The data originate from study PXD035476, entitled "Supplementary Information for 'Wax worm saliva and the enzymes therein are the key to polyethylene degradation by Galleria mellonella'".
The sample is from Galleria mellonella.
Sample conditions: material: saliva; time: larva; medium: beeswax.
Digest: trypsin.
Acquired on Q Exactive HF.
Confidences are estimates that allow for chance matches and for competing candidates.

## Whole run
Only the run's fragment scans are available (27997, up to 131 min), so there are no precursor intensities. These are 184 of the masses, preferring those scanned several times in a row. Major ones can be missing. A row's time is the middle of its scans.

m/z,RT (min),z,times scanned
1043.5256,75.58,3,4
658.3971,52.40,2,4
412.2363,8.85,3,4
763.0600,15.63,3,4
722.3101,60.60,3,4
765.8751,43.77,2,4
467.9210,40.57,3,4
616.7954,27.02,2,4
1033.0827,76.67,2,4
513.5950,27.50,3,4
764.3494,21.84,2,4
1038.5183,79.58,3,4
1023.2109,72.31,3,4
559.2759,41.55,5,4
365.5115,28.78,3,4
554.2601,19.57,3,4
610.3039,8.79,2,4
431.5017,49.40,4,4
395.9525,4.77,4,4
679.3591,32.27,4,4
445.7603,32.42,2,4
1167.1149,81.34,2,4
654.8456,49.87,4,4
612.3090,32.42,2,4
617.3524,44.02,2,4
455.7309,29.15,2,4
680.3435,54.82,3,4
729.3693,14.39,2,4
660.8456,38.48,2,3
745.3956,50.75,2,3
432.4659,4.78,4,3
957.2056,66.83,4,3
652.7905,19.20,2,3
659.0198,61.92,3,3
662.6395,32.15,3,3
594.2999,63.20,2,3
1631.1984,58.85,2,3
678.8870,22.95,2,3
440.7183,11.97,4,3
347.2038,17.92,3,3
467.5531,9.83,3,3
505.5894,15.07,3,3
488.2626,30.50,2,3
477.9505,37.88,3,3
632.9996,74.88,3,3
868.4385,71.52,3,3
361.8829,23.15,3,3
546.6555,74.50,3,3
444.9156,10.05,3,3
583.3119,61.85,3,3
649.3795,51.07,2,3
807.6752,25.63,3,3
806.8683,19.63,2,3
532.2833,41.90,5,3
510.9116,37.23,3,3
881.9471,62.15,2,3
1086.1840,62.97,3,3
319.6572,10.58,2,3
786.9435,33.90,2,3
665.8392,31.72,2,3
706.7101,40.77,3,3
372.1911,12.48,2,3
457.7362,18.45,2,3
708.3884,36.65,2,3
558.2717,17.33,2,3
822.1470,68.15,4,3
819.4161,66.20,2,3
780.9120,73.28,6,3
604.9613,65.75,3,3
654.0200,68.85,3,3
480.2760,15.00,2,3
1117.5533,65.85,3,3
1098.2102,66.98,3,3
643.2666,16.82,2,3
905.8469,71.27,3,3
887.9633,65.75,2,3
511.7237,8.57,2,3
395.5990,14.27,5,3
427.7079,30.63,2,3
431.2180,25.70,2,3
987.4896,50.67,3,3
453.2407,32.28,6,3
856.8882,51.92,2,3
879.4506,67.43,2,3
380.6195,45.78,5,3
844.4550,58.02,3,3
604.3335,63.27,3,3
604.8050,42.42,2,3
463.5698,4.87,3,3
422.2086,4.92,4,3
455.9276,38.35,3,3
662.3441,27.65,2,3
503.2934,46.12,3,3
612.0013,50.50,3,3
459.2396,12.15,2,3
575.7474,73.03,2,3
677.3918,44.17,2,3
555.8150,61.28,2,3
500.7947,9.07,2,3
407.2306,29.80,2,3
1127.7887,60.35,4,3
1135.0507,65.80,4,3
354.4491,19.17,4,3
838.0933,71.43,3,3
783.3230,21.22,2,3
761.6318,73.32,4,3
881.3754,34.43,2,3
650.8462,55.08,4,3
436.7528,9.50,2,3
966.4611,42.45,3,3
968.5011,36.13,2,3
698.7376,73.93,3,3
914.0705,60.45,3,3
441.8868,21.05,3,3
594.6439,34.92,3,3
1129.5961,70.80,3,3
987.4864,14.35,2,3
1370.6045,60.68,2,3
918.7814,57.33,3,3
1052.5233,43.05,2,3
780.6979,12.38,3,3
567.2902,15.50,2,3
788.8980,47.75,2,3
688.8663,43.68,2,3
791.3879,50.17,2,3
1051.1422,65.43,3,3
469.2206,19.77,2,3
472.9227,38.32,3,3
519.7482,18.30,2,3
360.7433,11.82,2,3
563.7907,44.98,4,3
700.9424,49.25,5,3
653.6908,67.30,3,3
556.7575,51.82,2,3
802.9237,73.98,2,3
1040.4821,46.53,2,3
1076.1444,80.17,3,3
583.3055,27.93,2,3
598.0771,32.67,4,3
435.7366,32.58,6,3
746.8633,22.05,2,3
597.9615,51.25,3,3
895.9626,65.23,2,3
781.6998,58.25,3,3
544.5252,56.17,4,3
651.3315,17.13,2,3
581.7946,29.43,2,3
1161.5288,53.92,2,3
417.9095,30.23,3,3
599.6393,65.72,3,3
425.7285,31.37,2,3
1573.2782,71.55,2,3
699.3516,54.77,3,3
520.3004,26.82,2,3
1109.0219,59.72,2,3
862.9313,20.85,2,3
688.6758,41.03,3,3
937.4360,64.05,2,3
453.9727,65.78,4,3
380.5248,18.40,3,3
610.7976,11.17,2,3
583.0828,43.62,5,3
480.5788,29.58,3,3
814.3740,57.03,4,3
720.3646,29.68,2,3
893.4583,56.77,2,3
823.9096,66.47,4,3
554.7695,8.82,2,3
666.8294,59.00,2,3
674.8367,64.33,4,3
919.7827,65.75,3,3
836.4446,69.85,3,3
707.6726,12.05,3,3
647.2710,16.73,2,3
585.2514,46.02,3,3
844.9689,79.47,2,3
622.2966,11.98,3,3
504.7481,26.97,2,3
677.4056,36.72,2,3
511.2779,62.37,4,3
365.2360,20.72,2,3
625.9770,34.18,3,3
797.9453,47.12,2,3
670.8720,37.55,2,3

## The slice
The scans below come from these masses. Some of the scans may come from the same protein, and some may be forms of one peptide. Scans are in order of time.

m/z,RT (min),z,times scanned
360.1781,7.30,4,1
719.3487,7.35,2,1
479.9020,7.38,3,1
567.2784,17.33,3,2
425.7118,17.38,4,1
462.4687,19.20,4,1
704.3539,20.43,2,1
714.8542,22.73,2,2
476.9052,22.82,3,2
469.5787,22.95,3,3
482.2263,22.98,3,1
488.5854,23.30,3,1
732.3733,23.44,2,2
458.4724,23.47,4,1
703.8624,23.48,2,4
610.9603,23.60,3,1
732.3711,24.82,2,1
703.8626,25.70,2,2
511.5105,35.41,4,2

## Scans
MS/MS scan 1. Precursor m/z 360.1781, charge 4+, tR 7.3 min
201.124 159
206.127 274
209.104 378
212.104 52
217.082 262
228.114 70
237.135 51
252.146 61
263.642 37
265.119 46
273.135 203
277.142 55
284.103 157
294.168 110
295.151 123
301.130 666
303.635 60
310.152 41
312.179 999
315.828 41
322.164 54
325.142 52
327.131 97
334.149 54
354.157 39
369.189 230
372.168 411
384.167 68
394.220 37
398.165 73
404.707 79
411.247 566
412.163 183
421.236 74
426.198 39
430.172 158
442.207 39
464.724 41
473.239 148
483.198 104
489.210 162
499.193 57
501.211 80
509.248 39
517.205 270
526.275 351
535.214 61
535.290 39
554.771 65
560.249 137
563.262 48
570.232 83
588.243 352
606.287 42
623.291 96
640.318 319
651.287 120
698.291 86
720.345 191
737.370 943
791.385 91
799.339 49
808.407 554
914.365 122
Ions assigned: 312.179 (y2 +HR); 411.247 (y3 +V); 206.127 (y3++); 526.275 (y4 +D); 263.642 (y4++); 640.318 (y5 +N); 737.370 (y6 +P); 369.189 (y6++); 808.407 (y7 +A); 404.707 (y7++); 473.239 (y8++ +H); 315.828 (y8+++); 554.771 (y9++ +Y); 442.207 (y11+++ +SE); 201.124 (b2 +IS); 294.168 (y2-H2O); 295.151 (y2-NH3); 394.220 (y3-NH3); 509.248 (y4-NH3); 623.291 (y5-NH3); 720.345 (y6-NH3); 791.385 (y7-NH3); 464.724 (y8-NH3++); 209.104 (int HA); 212.104 (int PN); 217.082 (int SE); 237.135 (int VH); 273.135 (int YH-CO); 301.130 (int YH); 327.131 (int PND); 372.168 (int YHA); 398.165 (int APND); 412.163 (int EYH-H2O); 426.198 (int PNDV); 430.172 (int EYH); 501.211 (int EYHA); 517.205 (int SEYH); 563.262 (int PNDVH)
Assignment: ISEYHAPNDVHR
P(correct): 0.99

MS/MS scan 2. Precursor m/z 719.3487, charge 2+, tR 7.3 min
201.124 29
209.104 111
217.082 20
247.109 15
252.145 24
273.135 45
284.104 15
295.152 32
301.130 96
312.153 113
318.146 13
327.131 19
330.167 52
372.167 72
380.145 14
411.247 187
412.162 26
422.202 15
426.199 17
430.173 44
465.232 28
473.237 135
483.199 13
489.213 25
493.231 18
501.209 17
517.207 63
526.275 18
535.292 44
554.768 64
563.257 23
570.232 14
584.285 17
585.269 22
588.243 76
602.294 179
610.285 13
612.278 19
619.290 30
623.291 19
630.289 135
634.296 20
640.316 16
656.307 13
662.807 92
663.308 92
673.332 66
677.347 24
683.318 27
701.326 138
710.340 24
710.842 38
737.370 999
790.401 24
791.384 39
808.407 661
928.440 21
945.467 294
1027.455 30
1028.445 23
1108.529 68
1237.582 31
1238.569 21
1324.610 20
The same neutral mass as scan 1, at another charge and at about the same time. The peaks in common include that scan's b2, y3, y4, y5, y6, y7, y8++ and y9++.
Ions assigned: 411.247 (y3 +VHR); 526.275 (y4 +D); 640.316 (y5 +N); 737.370 (y6 +P); 808.407 (y7 +A); 945.467 (y8 +H); 473.237 (y8++); 1108.529 (y9 +Y); 554.768 (y9++); 1237.582 (y10 +E); 619.290 (y10++); 1324.610 (y11 +S); 662.807 (y11++); 201.124 (b2 +IS); 330.167 (b3 +E); 493.231 (b4 +Y); 630.289 (b5 +H); 701.326 (b6 +A); 1027.455 (b9 +PND); 295.152 (y2-NH3); 623.291 (y5-NH3); 790.401 (y7-H2O); 791.384 (y7-NH3); 928.440 (y8-NH3); 610.285 (y10-H2O++); 312.153 (b3-H2O); 612.278 (b5-H2O); 683.318 (b6-H2O); 465.232 (a4); 602.294 (a5); 673.332 (a6); 710.340 (p-H2O++); 209.104 (int HA); 217.082 (int SE); 273.135 (int YH-CO); 301.130 (int YH); 327.131 (int PND); 372.167 (int YHA); 380.145 (int SEY); 412.162 (int EYH-H2O); 426.199 (int PNDV); 430.173 (int EYH); 501.209 (int EYHA); 517.207 (int SEYH); 563.257 (int PNDVH); 663.308 (y11++ isotope); 710.842 (p-H2O++ isotope)
Assignment: ISEYHAPNDVHR
P(correct): 0.99

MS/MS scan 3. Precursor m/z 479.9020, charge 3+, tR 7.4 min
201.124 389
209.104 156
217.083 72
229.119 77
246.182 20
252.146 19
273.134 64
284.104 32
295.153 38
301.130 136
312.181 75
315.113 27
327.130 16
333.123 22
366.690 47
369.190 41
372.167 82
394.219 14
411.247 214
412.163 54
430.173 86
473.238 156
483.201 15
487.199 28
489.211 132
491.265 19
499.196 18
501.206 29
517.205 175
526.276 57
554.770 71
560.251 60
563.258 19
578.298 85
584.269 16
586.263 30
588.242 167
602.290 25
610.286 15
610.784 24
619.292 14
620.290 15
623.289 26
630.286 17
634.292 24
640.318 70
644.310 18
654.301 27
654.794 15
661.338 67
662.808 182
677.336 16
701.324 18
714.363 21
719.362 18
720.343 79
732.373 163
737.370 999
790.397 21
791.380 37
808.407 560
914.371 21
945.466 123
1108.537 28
The same neutral mass as scan 1, at another charge and at about the same time. The peaks in common include that scan's y3, y4, y5, y6, y6++, y7, y8++ and y9++.
Ions assigned: 312.181 (y2 +HR); 411.247 (y3 +V); 526.276 (y4 +D); 640.318 (y5 +N); 737.370 (y6 +P); 369.190 (y6++); 808.407 (y7 +A); 945.466 (y8 +H); 473.238 (y8++); 1108.537 (y9 +Y); 554.770 (y9++); 619.292 (y10++ +E); 662.808 (y11++ +S); 201.124 (b2 +IS); 630.286 (b5 +EYH); 701.324 (b6 +A); 295.153 (y2-NH3); 394.219 (y3-NH3); 623.289 (y5-NH3); 719.362 (y6-H2O); 720.343 (y6-NH3); 790.397 (y7-H2O); 791.380 (y7-NH3); 610.286 (y10-H2O++); 610.784 (y10-NH3++); 209.104 (int HA); 217.083 (int SE); 273.134 (int YH-CO); 301.130 (int YH); 327.130 (int PND); 372.167 (int YHA); 412.163 (int EYH-H2O); 430.173 (int EYH); 517.205 (int SEYH); 563.258 (int PNDVH)
Assignment: ISEYHAPNDVHR
P(correct): 0.99

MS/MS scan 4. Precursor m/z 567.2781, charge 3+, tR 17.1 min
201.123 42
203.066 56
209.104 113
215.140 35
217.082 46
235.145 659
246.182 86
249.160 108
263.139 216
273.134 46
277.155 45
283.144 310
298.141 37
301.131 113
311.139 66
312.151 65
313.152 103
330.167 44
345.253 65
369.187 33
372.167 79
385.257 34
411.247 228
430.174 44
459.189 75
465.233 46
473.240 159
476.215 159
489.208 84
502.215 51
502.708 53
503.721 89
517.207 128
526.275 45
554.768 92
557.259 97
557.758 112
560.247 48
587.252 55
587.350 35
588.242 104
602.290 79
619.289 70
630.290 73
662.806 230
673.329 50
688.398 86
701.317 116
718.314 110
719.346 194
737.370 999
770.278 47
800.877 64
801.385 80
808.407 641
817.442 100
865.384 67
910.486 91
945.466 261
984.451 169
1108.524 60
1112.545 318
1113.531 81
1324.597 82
Against scan 3, this peptide measures about 262.13 Da heavier. Shared peaks include scan 3's y6++, y7, y8, y8++, y9, y9++, y10++ and y11++.
Ions assigned: 411.247 (y3 +VHR); 526.275 (y4 +D); 737.370 (y6 +PN); 369.187 (y6++); 808.407 (y7 +A); 945.466 (y8 +H); 473.240 (y8++); 1108.524 (y9 +Y); 554.768 (y9++); 619.289 (y10++ +E); 1324.597 (y11 +S); 662.806 (y11++); 719.346 (y12++ +I); 800.877 (y13++ +Y); 263.139 (b2 +VY); 312.151 (y5-NH3++); 235.145 (a2); 201.123 (int IS); 209.104 (int HA); 217.082 (int SE); 249.160 (int YI-CO); 273.134 (int YH-CO); 277.155 (int YI); 301.131 (int YH); 330.167 (int ISE); 372.167 (int YHA); 430.174 (int EYH); 517.207 (int SEYH); 801.385 (y13++ isotope)
Assignment: VYISEYHAPNDVHR
P(correct): 0.99

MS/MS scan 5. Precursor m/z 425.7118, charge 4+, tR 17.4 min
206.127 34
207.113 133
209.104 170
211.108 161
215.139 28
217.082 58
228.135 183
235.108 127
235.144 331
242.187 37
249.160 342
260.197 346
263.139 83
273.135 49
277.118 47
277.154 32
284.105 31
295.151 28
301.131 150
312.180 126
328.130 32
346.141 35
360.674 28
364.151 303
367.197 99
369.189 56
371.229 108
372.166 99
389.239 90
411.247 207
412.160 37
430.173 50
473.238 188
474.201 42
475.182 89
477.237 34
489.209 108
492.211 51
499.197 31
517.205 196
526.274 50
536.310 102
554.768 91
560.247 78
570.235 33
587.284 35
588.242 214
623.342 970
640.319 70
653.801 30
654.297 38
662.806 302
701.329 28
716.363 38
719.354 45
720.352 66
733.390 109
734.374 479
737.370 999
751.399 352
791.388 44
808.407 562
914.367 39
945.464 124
Same neutral mass as scan 4, in a different charge state and at about the same time. The peaks in common include that scan's y6, y6++, y7, y8, y8++, y9++, y11++ and y12++.
Ions assigned: 312.180 (y2 +HR); 411.247 (y3 +V); 206.127 (y3++); 526.274 (y4 +D); 640.319 (y5 +N); 737.370 (y6 +P); 369.189 (y6++); 808.407 (y7 +A); 945.464 (y8 +H); 473.238 (y8++); 554.768 (y9++ +Y); 662.806 (y11++ +SE); 719.354 (y12++ +I); 263.139 (b2 +VY); 295.151 (y2-NH3); 360.674 (y6-NH3++); 791.388 (y7-NH3); 653.801 (y11-H2O++); 654.297 (y11-NH3++); 235.144 (a2); 372.166 (int YHA); 412.160 (int EYH-H2O); 430.173 (int EYH); 517.205 (int SEYH)
Assignment: VYISEYHAPNDVHR
P(correct): 0.99

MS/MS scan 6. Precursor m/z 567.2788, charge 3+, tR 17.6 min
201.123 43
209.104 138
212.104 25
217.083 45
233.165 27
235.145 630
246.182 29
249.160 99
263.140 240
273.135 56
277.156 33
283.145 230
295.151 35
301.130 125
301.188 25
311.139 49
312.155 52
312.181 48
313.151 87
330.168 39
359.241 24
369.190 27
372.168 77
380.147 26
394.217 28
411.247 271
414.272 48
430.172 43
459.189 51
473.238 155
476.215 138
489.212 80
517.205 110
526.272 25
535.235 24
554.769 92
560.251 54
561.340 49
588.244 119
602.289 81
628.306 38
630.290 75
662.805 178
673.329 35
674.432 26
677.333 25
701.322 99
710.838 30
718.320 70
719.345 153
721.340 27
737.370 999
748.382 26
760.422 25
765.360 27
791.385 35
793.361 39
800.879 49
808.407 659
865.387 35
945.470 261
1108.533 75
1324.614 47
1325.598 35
The same precursor as scan 4. Shared peaks include scan 4's y8, y8++, y9, y9++, y11, y11++, y12++ and y13++.
Ions assigned: 312.181 (y2 +HR); 411.247 (y3 +V); 526.272 (y4 +D); 737.370 (y6 +PN); 369.190 (y6++); 808.407 (y7 +A); 945.470 (y8 +H); 473.238 (y8++); 1108.533 (y9 +Y); 554.769 (y9++); 1324.614 (y11 +SE); 662.805 (y11++); 719.345 (y12++ +I); 800.879 (y13++ +Y); 263.140 (b2 +VY); 295.151 (y2-NH3); 394.217 (y3-NH3); 791.385 (y7-NH3); 710.838 (y12-NH3++); 235.145 (a2); 201.123 (int IS); 209.104 (int HA); 212.104 (int PN); 217.083 (int SE); 249.160 (int YI-CO); 273.135 (int YH-CO); 277.156 (int YI); 301.130 (int YH); 312.155 (int ISE-H2O); 330.168 (int ISE); 372.168 (int YHA); 380.147 (int SEY); 430.172 (int EYH); 517.205 (int SEYH)
Assignment: VYISEYHAPNDVHR
P(correct): 0.99

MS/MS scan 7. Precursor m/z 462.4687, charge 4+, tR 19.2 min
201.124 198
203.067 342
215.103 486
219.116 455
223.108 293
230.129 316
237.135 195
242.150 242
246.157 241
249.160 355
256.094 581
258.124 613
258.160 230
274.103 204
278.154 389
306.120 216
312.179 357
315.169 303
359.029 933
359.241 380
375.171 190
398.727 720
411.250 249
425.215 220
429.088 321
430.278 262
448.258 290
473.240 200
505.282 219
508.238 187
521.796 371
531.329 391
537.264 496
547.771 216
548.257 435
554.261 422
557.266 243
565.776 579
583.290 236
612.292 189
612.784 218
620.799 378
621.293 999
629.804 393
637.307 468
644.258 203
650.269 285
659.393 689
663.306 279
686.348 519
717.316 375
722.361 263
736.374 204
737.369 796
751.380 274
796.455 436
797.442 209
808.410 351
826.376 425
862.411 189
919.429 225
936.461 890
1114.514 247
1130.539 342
Compared with scan 5, the neutral mass is about 147.03 Da heavier. The peaks in common include scan 5's y2, y3, y6, y7 and y8++.
Ions assigned: 312.179 (y2 +HR); 411.250 (y3 +V); 737.369 (y6 +PND); 808.410 (y7 +A); 473.240 (y8++ +H); 219.116 (a2)
Assignment: M(ox)VYISEYHAPNDVHR
P(correct): 0.65
Other contenders: other - 0.35

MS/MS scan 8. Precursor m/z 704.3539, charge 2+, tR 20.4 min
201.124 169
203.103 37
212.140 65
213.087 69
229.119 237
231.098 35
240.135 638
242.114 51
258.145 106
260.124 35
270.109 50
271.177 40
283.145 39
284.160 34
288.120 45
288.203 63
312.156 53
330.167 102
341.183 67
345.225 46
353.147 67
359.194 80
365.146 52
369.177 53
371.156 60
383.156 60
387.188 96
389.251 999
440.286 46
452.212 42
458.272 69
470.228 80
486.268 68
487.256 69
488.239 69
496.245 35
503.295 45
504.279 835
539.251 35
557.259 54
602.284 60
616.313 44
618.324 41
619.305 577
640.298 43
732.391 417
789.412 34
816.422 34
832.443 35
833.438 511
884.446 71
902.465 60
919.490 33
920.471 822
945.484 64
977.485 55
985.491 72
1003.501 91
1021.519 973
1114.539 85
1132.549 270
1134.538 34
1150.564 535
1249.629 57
Ions assigned: 288.203 (y2 +IR); 389.251 (y3 +T); 504.279 (y4 +N(deam)); 619.305 (y5 +D); 732.391 (y6 +I); 833.438 (y7 +T); 920.471 (y8 +S); 1021.519 (y9 +T); 1150.564 (y10 +E); 1249.629 (y11 +V); 258.145 (b3 +GTV); 387.188 (b4 +E); 488.239 (b5 +T); 271.177 (y2-NH3); 486.268 (y4-H2O); 487.256 (y4-NH3); 602.284 (y5-NH3); 902.465 (y8-H2O); 1003.501 (y9-H2O); 1132.549 (y10-H2O); 616.313 (y11-H2O++); 240.135 (b3-H2O); 369.177 (b4-H2O); 470.228 (b5-H2O); 557.259 (b6-H2O); 359.194 (a4); 201.124 (int TV); 203.103 (int ET-CO); 213.087 (int ET-H2O); 229.119 (int VE); 231.098 (int ET); 312.156 (int TVE-H2O); 330.167 (int TVE)
Assignment: GTVETSTIDN(deam)TIR
P(correct): 0.99

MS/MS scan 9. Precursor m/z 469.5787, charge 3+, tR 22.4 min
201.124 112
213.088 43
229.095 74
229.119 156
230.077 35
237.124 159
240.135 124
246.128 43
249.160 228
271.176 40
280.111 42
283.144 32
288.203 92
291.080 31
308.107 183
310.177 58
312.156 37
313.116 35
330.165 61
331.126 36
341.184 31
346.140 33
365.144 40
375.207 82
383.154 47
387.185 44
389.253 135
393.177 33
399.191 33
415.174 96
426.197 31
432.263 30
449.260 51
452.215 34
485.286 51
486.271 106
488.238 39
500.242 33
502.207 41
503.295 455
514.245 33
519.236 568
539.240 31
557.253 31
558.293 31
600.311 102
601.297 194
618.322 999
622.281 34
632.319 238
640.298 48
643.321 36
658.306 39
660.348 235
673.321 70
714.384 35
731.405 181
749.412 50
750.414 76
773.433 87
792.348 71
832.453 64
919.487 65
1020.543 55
Compared with scan 8, this peptide measures about 0.98 Da lighter. The peaks in common include that scan's b4, b5, y2 and y3. Shifted by that mass: scan 8's y4 to 503.295, y5 to 618.322, y6 to 731.405, y7 to 832.453, y8 to 919.487.
Ions assigned: 288.203 (y2 +IR); 389.253 (y3 +T); 503.295 (y4 +N); 618.322 (y5 +D); 731.405 (y6 +I); 832.453 (y7 +T); 919.487 (y8 +S); 1020.543 (y9 +T); 387.185 (b4); 488.238 (b5 +T); 271.176 (y2-NH3); 485.286 (y4-H2O); 486.271 (y4-NH3); 600.311 (y5-H2O); 601.297 (y5-NH3); 714.384 (y6-NH3); 240.135 (b3-H2O); 557.253 (b6-H2O); 658.306 (b7-H2O); 201.124 (int TV); 229.119 (int VE); 230.077 (int DN); 312.156 (int TVE-H2O); 313.116 (int DNT-H2O); 330.165 (int TVE); 331.126 (int DNT)
Assignment: GTVETSTIDNTIR
P(correct): 0.99

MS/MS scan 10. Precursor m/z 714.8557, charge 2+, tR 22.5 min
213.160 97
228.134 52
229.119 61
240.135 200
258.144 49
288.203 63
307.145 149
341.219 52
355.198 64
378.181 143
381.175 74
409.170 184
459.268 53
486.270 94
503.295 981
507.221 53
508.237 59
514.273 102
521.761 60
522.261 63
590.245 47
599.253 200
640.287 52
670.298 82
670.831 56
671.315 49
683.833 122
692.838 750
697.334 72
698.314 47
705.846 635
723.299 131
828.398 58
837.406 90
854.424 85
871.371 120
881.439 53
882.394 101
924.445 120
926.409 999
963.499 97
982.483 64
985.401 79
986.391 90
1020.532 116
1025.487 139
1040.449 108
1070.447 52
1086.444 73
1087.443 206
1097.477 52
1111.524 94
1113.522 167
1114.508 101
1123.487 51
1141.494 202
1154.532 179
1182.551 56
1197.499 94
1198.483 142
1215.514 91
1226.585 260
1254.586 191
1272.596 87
Compared with scan 9, the neutral mass is about 21.98 Da heavier. Recurring here: that scan's y2, y4 and y9. Shifted by that mass: that scan's b4 to 409.170.
Ions assigned: 288.203 (y2 +IR); 503.295 (y4 +NT); 1020.532 (y9); 258.144 (b3 +GTV); 409.170 (b4 +E(na)); 926.409 (b9); 1040.449 (b10 +N); 1141.494 (b11 +T); 1254.586 (b12 +I); 486.270 (y4-NH3); 1154.532 (y10-NH3); 240.135 (b3-H2O); 1123.487 (b11-H2O); 381.175 (a4); 1226.585 (a12); 705.846 (p-H2O++); 229.119 (int ID)
Assignment: GTVETSTIDNTIR plus a sodium ion in place of a proton (+21.982 Da), site not determined
P(correct): 0.90

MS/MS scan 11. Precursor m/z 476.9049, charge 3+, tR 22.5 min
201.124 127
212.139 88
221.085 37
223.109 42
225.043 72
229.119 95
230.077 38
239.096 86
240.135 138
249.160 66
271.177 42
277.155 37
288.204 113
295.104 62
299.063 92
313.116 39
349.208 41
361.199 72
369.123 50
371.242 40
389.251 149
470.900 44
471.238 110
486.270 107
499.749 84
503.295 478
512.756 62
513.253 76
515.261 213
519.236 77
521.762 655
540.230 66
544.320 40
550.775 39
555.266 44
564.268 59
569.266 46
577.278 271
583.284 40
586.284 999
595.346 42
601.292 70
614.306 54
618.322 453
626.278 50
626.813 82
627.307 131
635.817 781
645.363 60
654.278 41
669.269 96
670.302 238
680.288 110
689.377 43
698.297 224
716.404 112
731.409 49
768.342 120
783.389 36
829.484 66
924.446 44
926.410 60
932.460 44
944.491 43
Ions assigned: -
Assignment: unidentified

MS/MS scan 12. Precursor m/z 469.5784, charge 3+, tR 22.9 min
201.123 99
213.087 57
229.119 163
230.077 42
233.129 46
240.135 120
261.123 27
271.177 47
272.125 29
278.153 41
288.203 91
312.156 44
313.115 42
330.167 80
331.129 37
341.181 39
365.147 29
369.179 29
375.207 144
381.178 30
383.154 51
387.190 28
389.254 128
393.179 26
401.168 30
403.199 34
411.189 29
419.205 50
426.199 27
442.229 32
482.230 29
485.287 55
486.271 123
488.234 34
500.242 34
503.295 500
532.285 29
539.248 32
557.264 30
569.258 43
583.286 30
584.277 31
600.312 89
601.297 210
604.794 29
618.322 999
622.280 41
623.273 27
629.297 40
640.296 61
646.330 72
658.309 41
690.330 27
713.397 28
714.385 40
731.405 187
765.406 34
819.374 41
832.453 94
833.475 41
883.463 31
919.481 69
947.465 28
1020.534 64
The same precursor as scan 9. The peaks in common include scan 9's y2, y3, y4, y5, y6, y7, y8 and y9.
Ions assigned: 288.203 (y2 +IR); 389.254 (y3 +T); 503.295 (y4 +N); 618.322 (y5 +D); 731.405 (y6 +I); 832.453 (y7 +T); 919.481 (y8 +S); 1020.534 (y9 +T); 387.190 (b4); 488.234 (b5 +T); 271.177 (y2-NH3); 485.287 (y4-H2O); 486.271 (y4-NH3); 600.312 (y5-H2O); 601.297 (y5-NH3); 713.397 (y6-H2O); 714.385 (y6-NH3); 240.135 (b3-H2O); 369.179 (b4-H2O); 658.309 (b7-H2O); 201.123 (int TV); 229.119 (int VE); 230.077 (int DN); 312.156 (int TVE-H2O); 330.167 (int TVE)
Assignment: GTVETSTIDNTIR
P(correct): 0.99

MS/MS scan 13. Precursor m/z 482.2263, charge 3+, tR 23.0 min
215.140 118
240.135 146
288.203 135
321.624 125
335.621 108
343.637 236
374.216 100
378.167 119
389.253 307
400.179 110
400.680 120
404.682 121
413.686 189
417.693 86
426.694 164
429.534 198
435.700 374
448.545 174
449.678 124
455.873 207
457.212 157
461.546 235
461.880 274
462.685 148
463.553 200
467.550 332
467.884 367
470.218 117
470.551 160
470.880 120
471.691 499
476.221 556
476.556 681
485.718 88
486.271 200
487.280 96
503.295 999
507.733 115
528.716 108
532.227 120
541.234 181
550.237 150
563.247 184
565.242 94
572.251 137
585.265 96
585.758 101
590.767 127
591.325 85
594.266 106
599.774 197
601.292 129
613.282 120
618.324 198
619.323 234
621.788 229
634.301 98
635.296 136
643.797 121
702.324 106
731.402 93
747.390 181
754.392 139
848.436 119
Ions assigned: -
Assignment: no confident match

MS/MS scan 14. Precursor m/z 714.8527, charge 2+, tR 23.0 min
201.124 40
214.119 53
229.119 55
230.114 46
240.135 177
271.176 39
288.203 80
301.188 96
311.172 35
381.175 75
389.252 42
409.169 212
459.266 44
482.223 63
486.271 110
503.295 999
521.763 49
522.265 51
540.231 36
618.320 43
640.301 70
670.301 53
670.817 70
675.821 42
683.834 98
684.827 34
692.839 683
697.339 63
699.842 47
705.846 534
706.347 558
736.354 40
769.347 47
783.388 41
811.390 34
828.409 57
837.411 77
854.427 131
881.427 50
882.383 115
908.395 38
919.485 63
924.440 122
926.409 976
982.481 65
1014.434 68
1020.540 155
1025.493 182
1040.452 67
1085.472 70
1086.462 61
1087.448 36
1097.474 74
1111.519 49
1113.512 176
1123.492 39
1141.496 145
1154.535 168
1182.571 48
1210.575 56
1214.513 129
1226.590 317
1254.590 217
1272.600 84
The same precursor as scan 10. Shared peaks include that scan's b4, b9, b10, b11, b12, y2, y4 and y9.
Ions assigned: 288.203 (y2 +IR); 389.252 (y3 +T); 503.295 (y4 +N); 618.320 (y5 +D); 919.485 (y8 +STI); 1020.540 (y9 +T); 409.169 (b4); 811.390 (b8); 926.409 (b9 +D); 1040.452 (b10 +N); 1141.496 (b11 +T); 1254.590 (b12 +I); 271.176 (y2-NH3); 486.271 (y4-NH3); 1154.535 (y10-NH3); 240.135 (b3-H2O); 908.395 (b9-H2O); 1123.492 (b11-H2O); 381.175 (a4); 783.388 (a8); 1113.512 (a11); 1226.590 (a12); 705.846 (p-H2O++); 706.347 (p-NH3++); 201.124 (int TV); 229.119 (int ID)
Assignment: GTVETSTIDNTIR with a sodium ion in place of a proton (+21.982 Da) (unlocalised)
P(correct): 0.90

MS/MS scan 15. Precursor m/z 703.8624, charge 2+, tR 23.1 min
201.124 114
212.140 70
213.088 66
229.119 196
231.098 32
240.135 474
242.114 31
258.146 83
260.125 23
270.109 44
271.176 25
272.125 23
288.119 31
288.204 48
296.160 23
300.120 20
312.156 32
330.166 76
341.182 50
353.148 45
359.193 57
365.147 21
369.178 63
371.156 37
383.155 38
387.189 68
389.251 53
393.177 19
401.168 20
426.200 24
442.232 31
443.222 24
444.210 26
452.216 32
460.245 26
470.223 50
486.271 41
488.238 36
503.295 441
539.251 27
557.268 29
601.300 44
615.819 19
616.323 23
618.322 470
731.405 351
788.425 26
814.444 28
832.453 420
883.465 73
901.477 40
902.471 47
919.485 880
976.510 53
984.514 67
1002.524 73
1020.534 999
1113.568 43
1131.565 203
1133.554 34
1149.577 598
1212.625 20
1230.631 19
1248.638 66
Same neutral mass as scan 12, in a different charge state and at about the same time. Shared peaks include that scan's y2, y3, y4, y5, y6, y7, y8 and y9.
Ions assigned: 288.204 (y2 +IR); 389.251 (y3 +T); 503.295 (y4 +N); 618.322 (y5 +D); 731.405 (y6 +I); 832.453 (y7 +T); 919.485 (y8 +S); 460.245 (y8++); 1020.534 (y9 +T); 1149.577 (y10 +E); 1248.638 (y11 +V); 258.146 (b3 +GTV); 387.189 (b4 +E); 488.238 (b5 +T); 271.176 (y2-NH3); 486.271 (y4-NH3); 601.300 (y5-NH3); 814.444 (y7-H2O); 901.477 (y8-H2O); 1002.524 (y9-H2O); 1131.565 (y10-H2O); 1230.631 (y11-H2O); 615.819 (y11-H2O++); 240.135 (b3-H2O); 369.178 (b4-H2O); 470.223 (b5-H2O); 359.193 (a4); 201.124 (int TV); 213.088 (int ET-H2O); 229.119 (int VE); 231.098 (int ET); 312.156 (int TVE-H2O); 330.166 (int TVE); 444.210 (int TIDN); 616.323 (y11-H2O++ isotope)
Assignment: GTVETSTIDNTIR
P(correct): 0.99

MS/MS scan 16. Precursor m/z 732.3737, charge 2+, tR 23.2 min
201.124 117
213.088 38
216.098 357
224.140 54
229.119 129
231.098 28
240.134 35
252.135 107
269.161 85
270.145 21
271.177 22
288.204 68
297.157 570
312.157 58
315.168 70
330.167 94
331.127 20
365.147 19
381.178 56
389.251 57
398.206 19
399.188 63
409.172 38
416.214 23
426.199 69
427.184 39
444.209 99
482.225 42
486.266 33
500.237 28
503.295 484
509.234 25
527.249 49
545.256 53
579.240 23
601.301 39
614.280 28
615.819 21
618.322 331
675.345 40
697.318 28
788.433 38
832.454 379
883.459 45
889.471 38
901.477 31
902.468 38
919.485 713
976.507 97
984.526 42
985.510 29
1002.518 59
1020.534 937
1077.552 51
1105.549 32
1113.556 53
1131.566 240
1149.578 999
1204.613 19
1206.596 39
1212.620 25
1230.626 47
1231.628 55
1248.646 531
Compared with scan 9, this peptide measures about 57.02 Da heavier. Shared peaks include that scan's y2, y3, y4, y5, y7, y8 and y9. Shifted by that mass: that scan's b4 to 444.209, b5 to 545.256.
Ions assigned: 288.204 (y2 +IR); 389.251 (y3 +T); 503.295 (y4 +N); 618.322 (y5 +D); 832.454 (y7 +TI); 919.485 (y8 +S); 1020.534 (y9 +T); 1149.578 (y10 +E); 1248.646 (y11 +V); 675.345 (y12++ +T); 216.098 (b2 +(cam)-GT); 315.168 (b3 +V); 444.209 (b4 +E); 545.256 (b5 +T); 271.177 (y2-NH3); 486.266 (y4-NH3); 601.301 (y5-NH3); 901.477 (y8-H2O); 902.468 (y8-NH3); 1002.518 (y9-H2O); 1131.566 (y10-H2O); 1230.626 (y11-H2O); 1231.628 (y11-NH3); 615.819 (y11-H2O++); 297.157 (b3-H2O); 426.199 (b4-H2O); 527.249 (b5-H2O); 614.280 (b6-H2O); 416.214 (a4); 201.124 (int TV); 213.088 (int ET-H2O); 229.119 (int VE); 231.098 (int ET); 312.157 (int TVE-H2O); 330.167 (int TVE); 331.127 (int DNT)
Assignment: (cam)-GTVETSTIDNTIR
P(correct): 0.80
Other contenders: other - 0.20

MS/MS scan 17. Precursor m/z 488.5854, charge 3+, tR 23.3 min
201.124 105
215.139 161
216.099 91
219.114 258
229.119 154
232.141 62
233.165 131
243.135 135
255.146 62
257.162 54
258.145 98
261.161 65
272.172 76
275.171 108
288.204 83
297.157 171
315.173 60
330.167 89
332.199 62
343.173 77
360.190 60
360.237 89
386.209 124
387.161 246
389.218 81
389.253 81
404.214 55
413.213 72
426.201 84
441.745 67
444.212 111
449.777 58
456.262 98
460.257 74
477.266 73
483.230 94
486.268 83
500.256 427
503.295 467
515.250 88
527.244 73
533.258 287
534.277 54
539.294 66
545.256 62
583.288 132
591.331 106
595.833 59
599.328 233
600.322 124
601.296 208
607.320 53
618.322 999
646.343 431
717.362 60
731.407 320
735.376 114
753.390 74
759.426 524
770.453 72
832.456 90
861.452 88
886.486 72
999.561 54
Against scan 9, this peptide measures about 57.02 Da heavier. The peaks in common include scan 9's y2, y3, y4, y5, y6 and y7. Shifted by that mass: that scan's b4 to 444.212, b5 to 545.256.
Ions assigned: 288.204 (y2 +IR); 389.253 (y3 +T); 503.295 (y4 +N); 618.322 (y5 +D); 731.407 (y6 +I); 832.456 (y7 +T); 216.099 (b2 +(cam)-GT); 444.212 (b4 +VE); 545.256 (b5 +T); 486.268 (y4-NH3); 601.296 (y5-NH3); 297.157 (b3-H2O); 426.201 (b4-H2O); 527.244 (b5-H2O); 330.167 (int TVE)
Assignment: (cam)-GTVETSTIDNTIR
P(correct): 0.70
Other contenders: other - 0.30

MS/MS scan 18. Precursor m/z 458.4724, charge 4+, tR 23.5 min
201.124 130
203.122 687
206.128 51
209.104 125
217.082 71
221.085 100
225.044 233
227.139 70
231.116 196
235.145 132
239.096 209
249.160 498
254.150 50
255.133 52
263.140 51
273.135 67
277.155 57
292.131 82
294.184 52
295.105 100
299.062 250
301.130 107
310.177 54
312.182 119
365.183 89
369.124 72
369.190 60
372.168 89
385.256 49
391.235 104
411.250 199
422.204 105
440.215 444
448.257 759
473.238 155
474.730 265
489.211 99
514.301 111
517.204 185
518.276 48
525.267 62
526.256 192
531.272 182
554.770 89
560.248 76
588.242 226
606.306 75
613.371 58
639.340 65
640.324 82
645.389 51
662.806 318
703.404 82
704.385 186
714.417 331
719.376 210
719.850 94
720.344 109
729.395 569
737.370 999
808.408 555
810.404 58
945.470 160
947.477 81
Relative to scan 5, this peptide measures about 131.04 Da heavier. Shared peaks include scan 5's y5, y6, y6++, y7, y8, y8++, y9++ and y11++.
Ions assigned: 312.182 (y2 +HR); 411.250 (y3 +V); 206.128 (y3++); 640.324 (y5 +ND); 737.370 (y6 +P); 369.190 (y6++); 808.408 (y7 +A); 945.470 (y8 +H); 473.238 (y8++); 554.770 (y9++ +Y); 662.806 (y11++ +SE); 231.116 (b2 +MV); 720.344 (y6-NH3); 203.122 (a2); 372.168 (int YHA); 517.204 (int SEYH)
Assignment: MVYISEYHAPNDVHR
P(correct): 0.99

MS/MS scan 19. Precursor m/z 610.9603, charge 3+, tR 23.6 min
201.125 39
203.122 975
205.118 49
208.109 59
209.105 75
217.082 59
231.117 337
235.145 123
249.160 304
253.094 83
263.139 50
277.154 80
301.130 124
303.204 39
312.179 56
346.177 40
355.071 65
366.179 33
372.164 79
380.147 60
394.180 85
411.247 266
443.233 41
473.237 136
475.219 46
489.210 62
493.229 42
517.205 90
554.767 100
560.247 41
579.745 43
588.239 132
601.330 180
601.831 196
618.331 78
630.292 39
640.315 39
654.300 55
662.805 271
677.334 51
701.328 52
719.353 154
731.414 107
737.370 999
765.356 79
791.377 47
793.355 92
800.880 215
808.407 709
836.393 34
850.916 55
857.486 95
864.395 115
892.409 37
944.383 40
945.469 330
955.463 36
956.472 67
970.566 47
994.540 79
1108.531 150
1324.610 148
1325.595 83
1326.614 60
The same neutral mass as scan 18, at another charge and at about the same time. Shared peaks include scan 18's y3, y5, y6, y7, y8, y8++, y9++ and y11++.
Ions assigned: 312.179 (y2 +HR); 411.247 (y3 +V); 640.315 (y5 +ND); 737.370 (y6 +P); 808.407 (y7 +A); 945.469 (y8 +H); 473.237 (y8++); 1108.531 (y9 +Y); 554.767 (y9++); 1324.610 (y11 +SE); 662.805 (y11++); 719.353 (y12++ +I); 800.880 (y13++ +Y); 231.117 (b2 +MV); 394.180 (b3 +Y); 791.377 (y7-NH3); 203.122 (a2); 201.125 (int IS); 209.105 (int HA); 217.082 (int SE); 235.145 (int VY-CO); 249.160 (int YI-CO); 263.139 (int VY); 277.154 (int YI); 301.130 (int YH); 380.147 (int SEY); 493.229 (int YISE); 517.205 (int SEYH)
Assignment: MVYISEYHAPNDVHR
P(correct): 0.99

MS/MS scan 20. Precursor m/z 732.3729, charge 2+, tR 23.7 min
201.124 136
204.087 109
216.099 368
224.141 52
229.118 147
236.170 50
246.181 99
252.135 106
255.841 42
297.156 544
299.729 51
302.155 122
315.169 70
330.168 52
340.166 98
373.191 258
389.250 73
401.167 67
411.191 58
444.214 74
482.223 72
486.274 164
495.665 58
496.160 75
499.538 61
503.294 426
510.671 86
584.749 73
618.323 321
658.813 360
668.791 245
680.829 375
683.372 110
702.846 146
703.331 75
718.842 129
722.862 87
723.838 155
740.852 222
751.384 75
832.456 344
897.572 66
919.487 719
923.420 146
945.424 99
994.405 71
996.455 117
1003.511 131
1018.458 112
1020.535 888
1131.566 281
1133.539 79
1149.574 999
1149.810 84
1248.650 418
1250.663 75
Against scan 9, the neutral mass is about 57.02 Da heavier. The peaks in common include that scan's y3, y4, y5, y7, y8 and y9.
Ions assigned: 389.250 (y3 +TIR); 503.294 (y4 +N); 618.323 (y5 +D); 832.456 (y7 +TI); 919.487 (y8 +S); 1020.535 (y9 +T); 1149.574 (y10 +E); 1248.650 (y11 +V); 216.099 (b2 +(cam)-GT); 315.169 (b3 +V); 444.214 (b4 +E); 486.274 (y4-NH3); 1003.511 (y9-NH3); 1131.566 (y10-H2O); 297.156 (b3-H2O); 201.124 (int TV); 229.118 (int VE); 330.168 (int TVE)
Assignment: (cam)-GTVETSTIDNTIR
P(correct): 0.75
Other contenders: other - 0.25

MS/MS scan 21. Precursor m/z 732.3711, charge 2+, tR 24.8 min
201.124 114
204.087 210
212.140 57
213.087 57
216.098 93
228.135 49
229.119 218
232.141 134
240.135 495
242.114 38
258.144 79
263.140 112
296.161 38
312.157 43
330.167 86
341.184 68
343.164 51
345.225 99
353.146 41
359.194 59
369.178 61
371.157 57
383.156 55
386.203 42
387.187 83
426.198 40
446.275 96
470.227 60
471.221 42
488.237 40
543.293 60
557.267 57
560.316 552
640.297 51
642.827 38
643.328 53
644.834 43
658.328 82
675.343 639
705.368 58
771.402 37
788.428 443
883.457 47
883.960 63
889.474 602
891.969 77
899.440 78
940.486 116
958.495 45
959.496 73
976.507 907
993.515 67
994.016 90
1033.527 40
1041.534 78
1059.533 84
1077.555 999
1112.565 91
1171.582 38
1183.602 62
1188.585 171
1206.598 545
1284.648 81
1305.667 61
Ions assigned: -
Assignment: unidentified

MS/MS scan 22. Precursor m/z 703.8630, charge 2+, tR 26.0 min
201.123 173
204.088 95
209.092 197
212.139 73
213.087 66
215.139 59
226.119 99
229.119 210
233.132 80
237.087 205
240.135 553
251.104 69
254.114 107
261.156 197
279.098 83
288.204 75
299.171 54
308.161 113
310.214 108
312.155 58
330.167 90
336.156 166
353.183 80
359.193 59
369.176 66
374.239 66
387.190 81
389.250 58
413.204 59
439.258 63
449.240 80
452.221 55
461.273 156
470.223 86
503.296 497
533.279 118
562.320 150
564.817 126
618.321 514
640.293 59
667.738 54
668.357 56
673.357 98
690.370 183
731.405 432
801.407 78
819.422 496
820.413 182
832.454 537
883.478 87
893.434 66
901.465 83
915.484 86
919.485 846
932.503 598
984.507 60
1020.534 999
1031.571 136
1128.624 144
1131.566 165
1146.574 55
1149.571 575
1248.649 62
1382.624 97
Same precursor as scan 15, but 3 min later. Shared peaks include scan 15's y4, y5, y6, y7, y8, y9, y10 and y11.
Ions assigned: 288.204 (y2 +IR); 389.250 (y3 +T); 503.296 (y4 +N); 618.321 (y5 +D); 731.405 (y6 +I); 832.454 (y7 +T); 919.485 (y8 +S); 1020.534 (y9 +T); 1149.571 (y10 +E); 1248.649 (y11 +V); 387.190 (b4); 1131.566 (y10-H2O); 240.135 (b3-H2O); 369.176 (b4-H2O); 470.223 (b5-H2O); 359.193 (a4); 201.123 (int TV); 215.139 (int TI); 229.119 (int VE); 312.155 (int TVE-H2O); 330.167 (int TVE)
Assignment: GTVETSTIDNTIR
P(correct): 0.99

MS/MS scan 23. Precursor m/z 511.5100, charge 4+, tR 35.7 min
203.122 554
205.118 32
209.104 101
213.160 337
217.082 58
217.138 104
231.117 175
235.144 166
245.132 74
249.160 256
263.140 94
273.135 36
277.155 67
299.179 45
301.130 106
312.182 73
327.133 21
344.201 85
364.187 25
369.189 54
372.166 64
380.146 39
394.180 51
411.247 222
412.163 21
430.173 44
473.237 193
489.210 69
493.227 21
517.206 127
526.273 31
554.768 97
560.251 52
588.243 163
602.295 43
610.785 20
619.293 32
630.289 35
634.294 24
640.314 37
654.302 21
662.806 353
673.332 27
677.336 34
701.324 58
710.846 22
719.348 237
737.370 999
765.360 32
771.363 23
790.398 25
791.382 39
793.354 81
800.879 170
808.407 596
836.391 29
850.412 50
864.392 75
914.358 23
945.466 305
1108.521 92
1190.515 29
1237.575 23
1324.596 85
Compared with scan 18, this peptide measures about 212.15 Da heavier. Recurring here: that scan's y5, y6, y6++, y7, y8, y8++, y9++ and y11++.
Ions assigned: 312.182 (y2 +HR); 411.247 (y3 +V); 526.273 (y4 +D); 640.314 (y5 +N); 737.370 (y6 +P); 369.189 (y6++); 808.407 (y7 +A); 945.466 (y8 +H); 473.237 (y8++); 1108.521 (y9 +Y); 554.768 (y9++); 1237.575 (y10 +E); 619.293 (y10++); 1324.596 (y11 +S); 662.806 (y11++); 719.348 (y12++ +I); 800.879 (y13++ +Y); 850.412 (y14++ +V); 213.160 (b2 +VL); 344.201 (b3 +M); 790.398 (y7-H2O); 791.382 (y7-NH3); 203.122 (int MV-CO); 209.104 (int HA); 217.082 (int SE); 217.138 (int LM-CO); 231.117 (int MV); 235.144 (int VY-CO); 245.132 (int LM); 249.160 (int YI-CO); 263.140 (int VY); 273.135 (int YH-CO); 277.155 (int YI); 301.130 (int YH); 327.133 (int PND); 364.187 (int YIS); 372.166 (int YHA); 380.146 (int SEY); 394.180 (int MVY); 412.163 (int EYH-H2O); 430.173 (int EYH); 493.227 (int YISE); 517.206 (int SEYH)
Assignment: VLMVYISEYHAPNDVHR
P(correct): 0.99

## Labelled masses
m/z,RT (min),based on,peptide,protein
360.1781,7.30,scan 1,ISEYHAPNDVHR,Acidic juvenile hormone-suppressible protein 1 (A0ABM3N002)
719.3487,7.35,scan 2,ISEYHAPNDVHR,Acidic juvenile hormone-suppressible protein 1 (A0ABM3N002)
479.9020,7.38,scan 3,ISEYHAPNDVHR,Acidic juvenile hormone-suppressible protein 1 (A0ABM3N002)
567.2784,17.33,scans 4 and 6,VYISEYHAPNDVHR,Acidic juvenile hormone-suppressible protein 1 (A0ABM3N002)
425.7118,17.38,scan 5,VYISEYHAPNDVHR,Acidic juvenile hormone-suppressible protein 1 (A0ABM3N002)
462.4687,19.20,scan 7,M(ox)VYISEYHAPNDVHR (uncertain),"Acidic juvenile hormone-suppressible protein 1 (A0ABM3N002), if the peptide is right"
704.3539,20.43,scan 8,GTVETSTIDN(deam)TIR,Acidic juvenile hormone-suppressible protein 1 (A0ABM3N002)
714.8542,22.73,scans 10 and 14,"GTVETSTIDNTIR and a sodium ion in place of a proton (+21.982 Da), position not fixed by the fragments",Acidic juvenile hormone-suppressible protein 1 (A0ABM3N002)
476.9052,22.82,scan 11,unknown,-
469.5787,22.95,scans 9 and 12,GTVETSTIDNTIR,Acidic juvenile hormone-suppressible protein 1 (A0ABM3N002)
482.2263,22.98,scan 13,unknown,-
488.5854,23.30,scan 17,(cam)-GTVETSTIDNTIR (uncertain),"Acidic juvenile hormone-suppressible protein 1 (A0ABM3N002), if the peptide is right"
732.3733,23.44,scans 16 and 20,(cam)-GTVETSTIDNTIR (uncertain),"Acidic juvenile hormone-suppressible protein 1 (A0ABM3N002), if the peptide is right"
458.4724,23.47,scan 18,MVYISEYHAPNDVHR,Acidic juvenile hormone-suppressible protein 1 (A0ABM3N002)
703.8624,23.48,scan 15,GTVETSTIDNTIR,Acidic juvenile hormone-suppressible protein 1 (A0ABM3N002)
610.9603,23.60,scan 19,MVYISEYHAPNDVHR,Acidic juvenile hormone-suppressible protein 1 (A0ABM3N002)
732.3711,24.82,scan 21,unknown,-
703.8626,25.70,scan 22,GTVETSTIDNTIR,Acidic juvenile hormone-suppressible protein 1 (A0ABM3N002)
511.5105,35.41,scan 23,VLMVYISEYHAPNDVHR,Acidic juvenile hormone-suppressible protein 1 (A0ABM3N002)

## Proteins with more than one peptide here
- Scans 1, 2, 3, 4, 5, 6, 8, 9, 10, 12, 14, 15, 18, 19, 22 and 23: 5 peptides of Acidic juvenile hormone-suppressible protein 1 (LOC113516266, A0ABM3N002). These scans cover residues 629-658 of its 706 residues. Scans 7, 16, 17 and 20 may belong here too.